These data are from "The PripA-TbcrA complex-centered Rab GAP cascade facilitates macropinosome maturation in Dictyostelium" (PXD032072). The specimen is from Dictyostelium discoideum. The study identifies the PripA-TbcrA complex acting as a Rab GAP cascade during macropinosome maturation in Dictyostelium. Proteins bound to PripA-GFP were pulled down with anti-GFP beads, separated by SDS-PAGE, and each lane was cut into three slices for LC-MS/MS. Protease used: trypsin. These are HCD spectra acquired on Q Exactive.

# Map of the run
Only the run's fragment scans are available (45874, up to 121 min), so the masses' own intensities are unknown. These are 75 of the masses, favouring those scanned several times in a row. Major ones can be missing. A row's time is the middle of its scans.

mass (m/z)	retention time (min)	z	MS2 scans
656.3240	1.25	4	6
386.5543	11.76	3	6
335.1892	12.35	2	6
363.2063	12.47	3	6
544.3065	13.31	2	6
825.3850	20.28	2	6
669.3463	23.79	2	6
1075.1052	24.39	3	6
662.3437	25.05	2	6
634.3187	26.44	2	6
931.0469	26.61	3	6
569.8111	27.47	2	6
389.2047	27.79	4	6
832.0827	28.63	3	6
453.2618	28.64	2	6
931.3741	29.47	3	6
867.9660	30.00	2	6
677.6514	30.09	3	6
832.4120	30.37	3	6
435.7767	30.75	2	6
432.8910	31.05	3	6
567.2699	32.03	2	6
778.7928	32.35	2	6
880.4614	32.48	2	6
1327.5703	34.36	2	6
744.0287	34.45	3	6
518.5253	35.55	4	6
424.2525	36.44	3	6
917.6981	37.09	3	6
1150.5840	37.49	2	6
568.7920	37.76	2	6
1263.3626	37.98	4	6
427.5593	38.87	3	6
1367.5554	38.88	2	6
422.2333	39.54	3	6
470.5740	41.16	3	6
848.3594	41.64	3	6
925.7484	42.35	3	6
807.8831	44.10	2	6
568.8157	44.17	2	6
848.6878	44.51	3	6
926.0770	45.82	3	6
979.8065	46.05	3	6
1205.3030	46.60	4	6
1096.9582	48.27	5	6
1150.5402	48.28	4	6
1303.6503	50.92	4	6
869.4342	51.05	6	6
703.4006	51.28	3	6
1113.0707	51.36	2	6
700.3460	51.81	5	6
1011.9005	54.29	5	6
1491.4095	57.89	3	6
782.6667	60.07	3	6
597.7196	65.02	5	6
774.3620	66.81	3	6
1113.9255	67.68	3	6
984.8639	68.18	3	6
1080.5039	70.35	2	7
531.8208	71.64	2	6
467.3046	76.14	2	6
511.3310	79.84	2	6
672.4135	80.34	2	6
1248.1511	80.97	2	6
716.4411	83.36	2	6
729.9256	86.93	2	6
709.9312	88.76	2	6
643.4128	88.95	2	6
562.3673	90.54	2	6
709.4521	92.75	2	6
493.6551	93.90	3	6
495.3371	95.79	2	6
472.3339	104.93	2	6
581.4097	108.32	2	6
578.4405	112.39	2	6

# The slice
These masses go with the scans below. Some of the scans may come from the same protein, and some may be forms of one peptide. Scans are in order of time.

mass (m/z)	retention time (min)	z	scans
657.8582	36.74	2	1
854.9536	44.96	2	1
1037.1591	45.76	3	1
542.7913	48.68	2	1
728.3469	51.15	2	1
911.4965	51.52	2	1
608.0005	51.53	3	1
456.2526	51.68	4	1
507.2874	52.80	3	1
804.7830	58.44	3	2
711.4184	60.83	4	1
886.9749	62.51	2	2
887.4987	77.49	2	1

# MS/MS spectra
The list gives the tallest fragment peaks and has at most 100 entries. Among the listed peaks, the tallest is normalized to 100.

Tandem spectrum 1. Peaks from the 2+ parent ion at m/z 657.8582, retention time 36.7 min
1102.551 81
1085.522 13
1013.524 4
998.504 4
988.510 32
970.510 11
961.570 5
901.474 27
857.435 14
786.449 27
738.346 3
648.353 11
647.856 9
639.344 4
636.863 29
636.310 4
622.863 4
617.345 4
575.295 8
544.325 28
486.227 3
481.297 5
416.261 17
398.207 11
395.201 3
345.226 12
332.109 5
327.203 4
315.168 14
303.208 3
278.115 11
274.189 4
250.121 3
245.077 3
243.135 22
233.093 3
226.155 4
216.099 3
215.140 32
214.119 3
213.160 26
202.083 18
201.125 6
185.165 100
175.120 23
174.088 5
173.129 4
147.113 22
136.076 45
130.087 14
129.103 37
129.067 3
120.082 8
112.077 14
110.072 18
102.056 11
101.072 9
Best hit: LVNSDEIQAAVR
How sure: 0.99
Could also be: none in contention
Explained peaks: 185.165 [a(2)+]; 1102.551 [y(10)+]; 988.510 [y(9)+]; 215.140 [int(EI-CO)]; 544.325 [y(5)+]; 786.449 [y(7)+]; 901.474 [y(8)+]; 213.160 [b(2)+]; 175.120 [y(1)+]; 243.135 [int(EI)]; 202.083 [int(NS)]; 416.261 [y(4)+]; 1085.522 [y(10)-NH3+]; 345.226 [y(3)+]; 102.056 [Imm-E]; 101.072 [Imm-Q]; 174.088 [int(NS-CO)]; 332.109 [int(SDE)]; 327.203 [b(3)+]; 274.189 [y(2)+]; 214.119 [int(VN)]; 245.077 [int(DE)]

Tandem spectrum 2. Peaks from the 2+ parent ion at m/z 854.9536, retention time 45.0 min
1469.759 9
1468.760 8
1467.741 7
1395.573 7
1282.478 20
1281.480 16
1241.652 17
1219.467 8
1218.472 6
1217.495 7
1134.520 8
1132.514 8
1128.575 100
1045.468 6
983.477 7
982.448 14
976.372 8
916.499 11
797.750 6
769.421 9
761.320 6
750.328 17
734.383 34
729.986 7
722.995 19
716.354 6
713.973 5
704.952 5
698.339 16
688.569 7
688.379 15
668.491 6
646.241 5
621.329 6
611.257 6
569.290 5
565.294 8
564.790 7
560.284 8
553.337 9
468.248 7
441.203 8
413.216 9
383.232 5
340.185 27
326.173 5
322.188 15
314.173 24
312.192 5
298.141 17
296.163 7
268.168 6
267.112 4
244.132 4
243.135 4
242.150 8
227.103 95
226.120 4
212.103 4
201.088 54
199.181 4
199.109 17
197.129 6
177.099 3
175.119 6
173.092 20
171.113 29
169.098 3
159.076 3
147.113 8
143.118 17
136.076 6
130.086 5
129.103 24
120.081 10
Best hit: GLAPEIPDLDKFHEK
How sure: 0.99
Could also be: none in contention
Explained peaks: 1128.575 [y(9)+]; 734.383 [y(12)++]; 171.113 [b(2)+]; 340.185 [int(PEI)]; 129.103 [y(1)-H2O+]; 298.141 [int(APE)]; 143.118 [a(2)+]; 1241.652 [y(10)+]; 688.379 [y(5)+]; 916.499 [y(7)+]; 120.081 [Imm-F]; 413.216 [y(3)+]; 560.284 [y(4)+]; 242.150 [b(3)+]; 441.203 [int(PDLD)]; 565.294 [y(9)++ iso1]; 147.113 [y(1)+]; 564.790 [y(9)++]; 1467.741 [y(12)+]; 468.248 [b(5)+]; 621.329 [y(10)++]; 130.086 [y(1)-NH3+]; 326.173 [int(IPD)]

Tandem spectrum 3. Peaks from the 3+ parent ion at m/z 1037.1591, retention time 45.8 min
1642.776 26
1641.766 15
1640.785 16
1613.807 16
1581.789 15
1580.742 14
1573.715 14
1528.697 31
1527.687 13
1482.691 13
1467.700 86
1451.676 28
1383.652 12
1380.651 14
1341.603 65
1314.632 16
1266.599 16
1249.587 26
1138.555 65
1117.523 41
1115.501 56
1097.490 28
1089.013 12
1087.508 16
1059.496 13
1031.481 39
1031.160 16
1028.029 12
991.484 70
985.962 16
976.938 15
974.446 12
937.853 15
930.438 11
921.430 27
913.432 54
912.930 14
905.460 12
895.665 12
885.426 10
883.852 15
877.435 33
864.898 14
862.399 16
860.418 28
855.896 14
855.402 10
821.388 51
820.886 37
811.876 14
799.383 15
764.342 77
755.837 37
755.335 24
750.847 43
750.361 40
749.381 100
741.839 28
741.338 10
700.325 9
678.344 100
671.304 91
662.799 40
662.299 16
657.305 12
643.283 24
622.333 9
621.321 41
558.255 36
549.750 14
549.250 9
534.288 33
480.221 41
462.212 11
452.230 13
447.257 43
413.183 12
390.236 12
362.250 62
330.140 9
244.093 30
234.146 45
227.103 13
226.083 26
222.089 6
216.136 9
Best hit: unidentified

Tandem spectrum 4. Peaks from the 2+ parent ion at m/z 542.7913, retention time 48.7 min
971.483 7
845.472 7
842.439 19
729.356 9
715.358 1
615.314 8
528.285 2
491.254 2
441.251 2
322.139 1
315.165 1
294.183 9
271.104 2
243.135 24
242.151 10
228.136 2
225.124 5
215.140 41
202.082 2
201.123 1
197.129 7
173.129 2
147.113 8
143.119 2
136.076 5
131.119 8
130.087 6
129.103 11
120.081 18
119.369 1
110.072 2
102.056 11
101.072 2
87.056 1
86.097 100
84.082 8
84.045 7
Best hit: LELNSSFFK
How sure: 0.99
Could also be: none in contention
Explained peaks: 86.097 [Imm-L/I]; 215.140 [a(2)+]; 243.135 [b(2)+]; 842.439 [y(7)+]; 120.081 [Imm-F]; 129.103 [y(1)-H2O+]; 102.056 [Imm-E]; 294.183 [y(2)+]; 729.356 [y(6)+]; 84.082 [Imm-K-NH3]; 147.113 [y(1)+]; 615.314 [y(5)+]; 971.483 [y(8)+]; 84.045 [Imm-E-H2O]; 130.087 [y(1)-NH3+]; 225.124 [b(2)-H2O+]; 228.136 [int(LN)]; 202.082 [int(NS)]; 441.251 [y(3)+]; 528.285 [y(4)+]; 322.139 [int(SSF)]; 87.056 [Imm-N]; 315.165 [int(LNS)]

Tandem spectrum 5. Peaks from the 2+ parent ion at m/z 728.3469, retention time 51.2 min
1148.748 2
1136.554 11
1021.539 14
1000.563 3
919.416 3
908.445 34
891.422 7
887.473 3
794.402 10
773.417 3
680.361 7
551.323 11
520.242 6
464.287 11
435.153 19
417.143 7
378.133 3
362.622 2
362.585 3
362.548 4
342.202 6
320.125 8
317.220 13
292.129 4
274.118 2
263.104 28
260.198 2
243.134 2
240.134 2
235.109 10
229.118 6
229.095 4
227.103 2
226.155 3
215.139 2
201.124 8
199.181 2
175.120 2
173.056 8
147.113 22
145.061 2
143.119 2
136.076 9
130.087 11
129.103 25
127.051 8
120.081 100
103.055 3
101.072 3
Best hit: GDFDINNESFGIK
How sure: 0.99
Could also be: none in contention
Explained peaks: 120.081 [Imm-F]; 908.445 [y(8)+]; 263.104 [int(DF)]; 129.103 [y(1)-H2O+]; 147.113 [y(1)+]; 435.153 [b(4)+]; 1021.539 [y(9)+]; 317.220 [y(3)+]; 551.323 [y(5)+]; 1136.554 [y(10)+]; 130.087 [y(1)-NH3+]; 464.287 [y(4)+]; 235.109 [int(SF)]; 794.402 [y(7)+]; 320.125 [b(3)+]; 201.124 [int(DI-CO)]; 173.056 [b(2)+]; 680.361 [y(6)+]; 891.422 [y(8)-NH3+]; 417.143 [b(4)-H2O+]; 229.118 [int(DI)]; 229.095 [int(NN)]; 292.129 [a(3)+]; 378.133 [int(DFD)]; 145.061 [a(2)+]; 260.198 [y(2)+]

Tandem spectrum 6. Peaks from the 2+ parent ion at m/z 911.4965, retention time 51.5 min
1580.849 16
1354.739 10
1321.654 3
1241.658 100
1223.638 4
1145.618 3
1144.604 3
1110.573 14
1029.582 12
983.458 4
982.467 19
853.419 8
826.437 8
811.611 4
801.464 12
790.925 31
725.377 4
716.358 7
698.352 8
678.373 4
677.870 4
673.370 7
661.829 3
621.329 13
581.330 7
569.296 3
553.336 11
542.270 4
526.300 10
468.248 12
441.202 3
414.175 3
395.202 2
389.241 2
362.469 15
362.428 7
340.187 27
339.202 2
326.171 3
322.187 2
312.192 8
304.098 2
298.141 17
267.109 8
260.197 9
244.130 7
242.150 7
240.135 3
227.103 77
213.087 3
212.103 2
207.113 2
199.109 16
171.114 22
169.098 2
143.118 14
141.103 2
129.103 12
Against scan 2, the neutral mass is about 113.09 Da heavier. Shared peaks include that scan's b(2)+, b(3)+ and b(5)+. Moved by the same mass: that scan's y(1)+ to 260.197 (y(2)+ here), y(3)+ to 526.300 (y(4)+ here), y(4)+ to 673.370 (y(5)+ here), y(5)+ to 801.464 (y(6)+ here), y(7)+ to 1029.582 (y(8)+ here).
Best hit: GLAPEIPDLDKFHEKL
How sure: 0.99
Could also be: none in contention
Explained peaks: 1241.658 [y(10)+]; 227.103 [int(PE)]; 790.925 [y(13)++]; 340.187 [int(PEI)]; 171.114 [b(2)+]; 298.141 [int(APE)]; 1580.849 [y(13)+]; 199.109 [int(PE-CO)]; 143.118 [a(2)+]; 621.329 [y(10)++]; 801.464 [y(6)+]; 468.248 [b(5)+]; 1029.582 [y(8)+]; 553.336 [a(6)+]; 1354.739 [y(11)+]; 526.300 [y(4)+]; 260.197 [y(2)+]; 267.109 [int(HE)]; 826.437 [y(14)++]; 242.150 [b(3)+]; 581.330 [b(6)+]; 673.370 [y(5)+]; 244.130 [int(DK)]; 1223.638 [y(10)-H2O+]; 678.373 [b(7)+]; 542.270 [int(KFHE)]; 677.870 [y(11)++]; 569.296 [int(PDLDK)]; 326.171 [int(IPD)]; 1144.604 [y(9)+]; 441.202 [int(PDLD)]; 213.087 [int(PD)]; 389.241 [y(3)+]; 395.202 [int(HEK)]; 339.202 [b(4)+]; 169.098 [int(AP)]; 141.103 [int(AP-CO)]

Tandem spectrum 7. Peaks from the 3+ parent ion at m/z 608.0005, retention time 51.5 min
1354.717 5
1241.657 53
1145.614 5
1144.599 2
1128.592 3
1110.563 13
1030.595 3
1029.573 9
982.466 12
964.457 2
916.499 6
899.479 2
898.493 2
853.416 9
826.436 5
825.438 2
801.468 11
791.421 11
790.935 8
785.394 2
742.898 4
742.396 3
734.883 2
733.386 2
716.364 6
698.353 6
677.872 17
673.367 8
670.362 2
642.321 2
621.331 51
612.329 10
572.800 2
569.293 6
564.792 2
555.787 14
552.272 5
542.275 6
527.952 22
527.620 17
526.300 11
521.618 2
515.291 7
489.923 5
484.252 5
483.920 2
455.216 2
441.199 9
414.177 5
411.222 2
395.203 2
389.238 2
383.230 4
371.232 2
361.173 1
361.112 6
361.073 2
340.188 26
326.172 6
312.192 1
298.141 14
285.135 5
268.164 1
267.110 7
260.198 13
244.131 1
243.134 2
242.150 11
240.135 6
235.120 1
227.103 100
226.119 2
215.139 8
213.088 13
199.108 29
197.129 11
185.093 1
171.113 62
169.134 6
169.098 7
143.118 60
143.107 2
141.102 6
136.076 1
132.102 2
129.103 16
The same neutral mass as scan 6, at another charge and at about the same time. Recurring here: that scan's y(5)+, y(6)+, y(8)+, y(9)+, y(10)+, y(10)++, y(11)++ and y(14)++.
Best hit: GLAPEIPDLDKFHEKL
How sure: 0.99
Could also be: none in contention
Explained peaks: 227.103 [int(PE)]; 171.113 [b(2)+]; 143.118 [a(2)+]; 1241.657 [y(10)+]; 621.331 [y(10)++]; 199.108 [int(PE-CO)]; 340.188 [int(PEI)]; 527.952 [y(13)+++ iso1]; 527.620 [y(13)+++]; 677.872 [y(11)++]; 298.141 [int(APE)]; 260.198 [y(2)+]; 213.088 [int(PD)]; 242.150 [b(3)+]; 801.468 [y(6)+]; 526.300 [y(4)+]; 612.329 [y(10)-H2O++]; 1029.573 [y(8)+]; 441.199 [int(PDLD)]; 215.139 [int(EI-CO)]; 673.367 [y(5)+]; 267.110 [int(HE)]; 515.291 [y(8)++]; 169.098 [int(AP)]; 916.499 [y(7)+]; 569.293 [int(PDLDK)]; 716.364 [int(PDLDKF)]; 141.102 [int(AP-CO)]; 326.172 [int(IPD)]; 542.275 [int(KFHE)]; 285.135 [int(FH)]; 826.436 [y(14)++]; 414.177 [int(FHE)]; 742.898 [y(12)++ iso1]; 742.396 [y(12)++]; 389.238 [y(3)+]; 572.800 [y(9)++]; 1144.599 [y(9)+]; 733.386 [y(12)-H2O++]; 371.232 [y(3)-H2O+]; 411.222 [int(LAPE)]; 243.134 [int(EI)]; 395.203 [int(HEK)]; 455.216 [int(EIPD)]; 132.102 [y(1)+]; 185.093 [int(PD-CO)]; 244.131 [int(DK)]

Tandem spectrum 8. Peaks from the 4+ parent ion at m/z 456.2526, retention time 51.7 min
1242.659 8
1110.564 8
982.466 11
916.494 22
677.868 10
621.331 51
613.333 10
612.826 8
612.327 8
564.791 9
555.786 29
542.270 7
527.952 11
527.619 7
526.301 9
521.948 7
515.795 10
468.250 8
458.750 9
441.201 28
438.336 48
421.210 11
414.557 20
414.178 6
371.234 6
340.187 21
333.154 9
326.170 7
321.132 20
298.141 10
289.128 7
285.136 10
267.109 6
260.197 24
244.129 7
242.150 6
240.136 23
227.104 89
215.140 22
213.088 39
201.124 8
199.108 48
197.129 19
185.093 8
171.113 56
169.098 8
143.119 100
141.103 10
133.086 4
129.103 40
The same neutral mass as scan 7, in a different charge state and at about the same time. The peaks in common include scan 7's b(2)+, b(3)+, y(2)+, y(4)+, y(7)+, y(10)++, y(11)++ and y(13)+++.
Best hit: GLAPEIPDLDKFHEKL
How sure: 0.90
Could also be: none in contention
Explained peaks: 143.119 [a(2)+]; 171.113 [b(2)+]; 621.331 [y(10)++]; 441.201 [int(PDLD)]; 260.197 [y(2)+]; 916.494 [y(7)+]; 340.187 [int(PEI)]; 414.557 [y(10)+++]; 527.952 [y(13)+++ iso1]; 677.868 [y(11)++]; 613.333 [y(10)-NH3++ iso1]; 298.141 [int(APE)]; 526.301 [y(4)+]; 458.750 [y(7)++]; 612.826 [y(10)-NH3++]; 468.250 [b(5)+]; 612.327 [y(10)-H2O++]; 542.270 [int(KFHE)]; 527.619 [y(13)+++]; 326.170 [int(IPD)]; 242.150 [b(3)+]; 414.178 [int(FHE)]; 371.234 [y(3)-H2O+]

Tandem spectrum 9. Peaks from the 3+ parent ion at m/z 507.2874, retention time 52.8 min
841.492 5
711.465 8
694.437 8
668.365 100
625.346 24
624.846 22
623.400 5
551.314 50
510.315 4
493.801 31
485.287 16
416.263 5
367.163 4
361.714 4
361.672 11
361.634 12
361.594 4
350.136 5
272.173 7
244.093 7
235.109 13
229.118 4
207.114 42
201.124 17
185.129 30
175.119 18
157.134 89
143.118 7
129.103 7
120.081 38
Best hit: ALSFDQFALVRPR
How sure: 0.99
Could also be: none in contention
Explained peaks: 668.365 [y(11)++]; 157.134 [a(2)+]; 551.314 [y(9)++]; 207.114 [int(SF-CO)]; 120.081 [Imm-F]; 493.801 [y(8)++]; 185.129 [b(2)+]; 625.346 [b(11)++ iso1]; 624.846 [b(11)++]; 175.119 [y(1)+]; 201.124 [int(LS)]; 485.287 [y(8)-NH3++]; 235.109 [int(SF)]; 694.437 [y(6)-NH3+]; 711.465 [y(6)+]; 244.093 [int(DQ)]; 272.173 [y(2)+]; 350.136 [int(SFD)]; 623.400 [y(5)-NH3+]; 510.315 [y(4)-NH3+]

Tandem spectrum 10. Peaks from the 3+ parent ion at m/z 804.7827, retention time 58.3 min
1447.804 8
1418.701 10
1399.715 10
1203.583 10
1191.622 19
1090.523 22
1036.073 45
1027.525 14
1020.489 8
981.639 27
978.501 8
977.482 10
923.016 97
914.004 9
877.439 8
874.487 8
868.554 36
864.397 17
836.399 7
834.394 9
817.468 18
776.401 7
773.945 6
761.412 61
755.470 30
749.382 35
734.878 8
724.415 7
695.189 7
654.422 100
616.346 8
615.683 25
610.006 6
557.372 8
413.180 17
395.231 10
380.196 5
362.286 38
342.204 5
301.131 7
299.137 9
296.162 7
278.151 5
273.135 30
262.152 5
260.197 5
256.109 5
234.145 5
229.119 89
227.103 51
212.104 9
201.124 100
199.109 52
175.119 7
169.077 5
Best hit: DLIPEPNSVTNNHIITPPTVIK
How sure: 0.99
Could also be: none in contention
Explained peaks: 201.124 [a(2)+]; 654.422 [y(6)+]; 923.016 [y(17)++]; 229.119 [b(2)+]; 199.109 [int(TP)]; 227.103 [int(PE)]; 1036.073 [y(19)++]; 868.554 [y(8)+]; 755.470 [y(7)+]; 981.639 [y(9)+]; 817.468 [y(15)++]; 1027.525 [b(19)++]; 395.231 [int(PPTV)]; 212.104 [int(PN)]; 914.004 [y(17)-H2O++]; 299.137 [int(PNS)]; 557.372 [y(5)+]; 1447.804 [y(13)+]; 874.487 [y(16)++]; 296.162 [int(TPP)]; 724.415 [y(13)++]; 773.945 [y(14)++]; 260.197 [y(2)+]; 278.151 [int(TPP-H2O)]; 342.204 [b(3)+]

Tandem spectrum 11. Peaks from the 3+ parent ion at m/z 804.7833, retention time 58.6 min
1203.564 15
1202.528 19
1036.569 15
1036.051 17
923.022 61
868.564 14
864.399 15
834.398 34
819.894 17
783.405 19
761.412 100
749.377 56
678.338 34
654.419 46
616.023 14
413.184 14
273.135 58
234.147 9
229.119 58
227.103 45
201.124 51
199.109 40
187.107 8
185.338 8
Same precursor as scan 10 and at about the same time. Recurring here: scan 10's b(2)+, y(6)+, y(8)+, y(17)++ and y(19)++.
Best hit: DLIPEPNSVTNNHIITPPTVIK
How sure: 0.60
Could also be: none in contention
Explained peaks: 923.022 [y(17)++]; 229.119 [b(2)+]; 201.124 [a(2)+]; 654.419 [y(6)+]; 1036.051 [y(19)++]; 868.564 [y(8)+]

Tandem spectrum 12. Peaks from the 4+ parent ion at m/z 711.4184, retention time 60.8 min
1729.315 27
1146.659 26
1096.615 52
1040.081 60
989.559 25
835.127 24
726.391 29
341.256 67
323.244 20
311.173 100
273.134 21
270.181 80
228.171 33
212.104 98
Best hit: VKLPNVLTTPIRPDLVNFVHTNLNK
How sure: 0.90
Could also be: none in contention
Explained peaks: 311.173 [int(PNV)]; 212.104 [int(PN)]; 341.256 [b(3)+]; 1040.081 [y(18)++]; 1096.615 [y(19)++]; 228.171 [b(2)+]; 726.391 [y(6)+]; 989.559 [y(17)++]; 323.244 [b(3)-H2O+]

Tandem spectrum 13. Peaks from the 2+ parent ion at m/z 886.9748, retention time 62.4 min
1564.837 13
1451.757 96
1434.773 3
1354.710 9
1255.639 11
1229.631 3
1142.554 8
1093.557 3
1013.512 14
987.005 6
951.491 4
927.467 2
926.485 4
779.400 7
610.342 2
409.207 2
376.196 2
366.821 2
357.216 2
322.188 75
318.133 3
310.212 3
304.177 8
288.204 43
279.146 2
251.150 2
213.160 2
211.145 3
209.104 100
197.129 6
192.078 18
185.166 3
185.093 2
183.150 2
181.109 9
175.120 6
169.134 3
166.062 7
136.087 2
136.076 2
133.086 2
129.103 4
Best hit: AHLPVLESFGFTADLR
How sure: 0.99
Could also be: none in contention
Explained peaks: 209.104 [b(2)+]; 1451.757 [y(13)+]; 322.188 [b(3)+]; 288.204 [y(2)+]; 1013.512 [y(9)+]; 1564.837 [y(14)+]; 1255.639 [y(11)+]; 181.109 [a(2)+]; 1354.710 [y(12)+]; 1142.554 [y(10)+]; 304.177 [b(3)-H2O+]; 779.400 [y(7)+]; 197.129 [int(PV)]; 175.120 [y(1)+]; 926.485 [y(8)+]; 169.134 [int(PV-CO)]; 310.212 [int(LPV)]; 211.145 [int(LP)]; 185.166 [int(VL-CO)]; 183.150 [int(LP-CO)]; 251.150 [int(HL)]; 213.160 [int(VL)]

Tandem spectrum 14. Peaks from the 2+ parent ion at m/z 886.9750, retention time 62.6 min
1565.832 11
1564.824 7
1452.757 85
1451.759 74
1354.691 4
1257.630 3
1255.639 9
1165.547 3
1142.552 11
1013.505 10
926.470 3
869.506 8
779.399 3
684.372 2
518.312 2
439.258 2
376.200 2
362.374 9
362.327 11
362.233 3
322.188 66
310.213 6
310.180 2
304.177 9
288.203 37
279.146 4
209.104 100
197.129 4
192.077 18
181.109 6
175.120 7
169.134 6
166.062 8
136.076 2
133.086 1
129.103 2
The same precursor as scan 13 and at about the same time. The peaks in common include that scan's y(7)+, y(8)+, y(9)+, y(10)+, y(11)+, y(12)+, y(13)+ and y(14)+.
Best hit: AHLPVLESFGFTADLR
How sure: 0.99
Could also be: none in contention
Explained peaks: 209.104 [b(2)+]; 1452.757 [y(13)+ iso1]; 1451.759 [y(13)+]; 322.188 [b(3)+]; 288.203 [y(2)+]; 1142.552 [y(10)+]; 1565.832 [y(14)+ iso1]; 1013.505 [y(9)+]; 304.177 [b(3)-H2O+]; 1255.639 [y(11)+]; 175.120 [y(1)+]; 1564.824 [y(14)+]; 169.134 [int(PV-CO)]; 181.109 [a(2)+]; 310.213 [int(LPV)]; 1354.691 [y(12)+]; 197.129 [int(PV)]; 779.399 [y(7)+]; 926.470 [y(8)+]; 518.312 [b(5)+]; 439.258 [int(PVLE)]

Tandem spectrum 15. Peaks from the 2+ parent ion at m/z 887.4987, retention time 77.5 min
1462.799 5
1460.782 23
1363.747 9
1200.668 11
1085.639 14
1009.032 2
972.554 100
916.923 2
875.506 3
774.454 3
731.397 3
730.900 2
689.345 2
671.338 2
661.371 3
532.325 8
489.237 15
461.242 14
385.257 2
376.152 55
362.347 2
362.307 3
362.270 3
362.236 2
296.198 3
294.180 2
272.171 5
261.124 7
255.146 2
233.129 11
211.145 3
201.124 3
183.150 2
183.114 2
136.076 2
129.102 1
Best hit: LSLPYDIPTIEFLPR
How sure: 0.99
Could also be: none in contention
Explained peaks: 972.554 [y(8)+]; 376.152 [int(PYD)]; 1460.782 [y(12)+]; 489.237 [int(LPYD)]; 1085.639 [y(9)+]; 461.242 [int(SLPY)]; 1200.668 [y(10)+]; 233.129 [int(PY-CO)]; 1363.747 [y(11)+]; 532.325 [y(4)+]; 261.124 [int(PY)]; 272.171 [y(2)+]; 774.454 [y(6)+]; 731.397 [y(12)++ iso1]; 661.371 [y(5)+]; 201.124 [b(2)+]; 211.145 [int(LP)]; 875.506 [y(7)+]; 296.198 [b(3)-H2O+]; 671.338 [b(6)-H2O+]; 689.345 [b(6)+]; 136.076 [Imm-Y]; 730.900 [y(12)++]; 183.114 [b(2)-H2O+]; 255.146 [y(2)-NH3+]; 183.150 [int(LP-CO)]; 385.257 [y(3)+]

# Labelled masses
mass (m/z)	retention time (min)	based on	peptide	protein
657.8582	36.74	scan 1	LVNSDEIQAAVR	rpl4
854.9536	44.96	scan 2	GLAPEIPDLDKFHEK	efbA
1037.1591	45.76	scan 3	unassigned	-
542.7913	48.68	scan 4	LELNSSFFK	Uncharacterized protein (Q54E54)
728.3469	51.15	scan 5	GDFDINNESFGIK	rab2A
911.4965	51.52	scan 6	GLAPEIPDLDKFHEKL	efbA
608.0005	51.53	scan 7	GLAPEIPDLDKFHEKL	efbA
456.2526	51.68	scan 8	GLAPEIPDLDKFHEKL	efbA
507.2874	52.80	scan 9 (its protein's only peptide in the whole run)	ALSFDQFALVRPR	rpl18 (rests on one peptide)
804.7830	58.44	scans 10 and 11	DLIPEPNSVTNNHIITPPTVIK	Uncharacterized protein (Q54E54)
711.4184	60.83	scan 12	VKLPNVLTTPIRPDLVNFVHTNLNK	rpl4
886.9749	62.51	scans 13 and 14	AHLPVLESFGFTADLR	efbA
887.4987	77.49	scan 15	LSLPYDIPTIEFLPR	Uncharacterized protein (Q54E54)

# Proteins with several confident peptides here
- Scans 1 and 12: 2 peptides of Large ribosomal subunit protein uL4 (rpl4, Q54Z69). These scans cover residues 20-44 and 291-302 of its 369 residues.
- Scans 2, 6, 7, 8, 13 and 14: 3 peptides of Elongation factor 2 (efbA, P15112). These scans cover residues 769-784 and 824-839 of its 839 residues.
- Scans 4, 10 and 15: 3 peptides of Uncharacterized protein (DDB_G0291798, Q54E54). These scans cover residues 409-445 and 560-568 of its 1230 residues. Scan 11 may belong here too.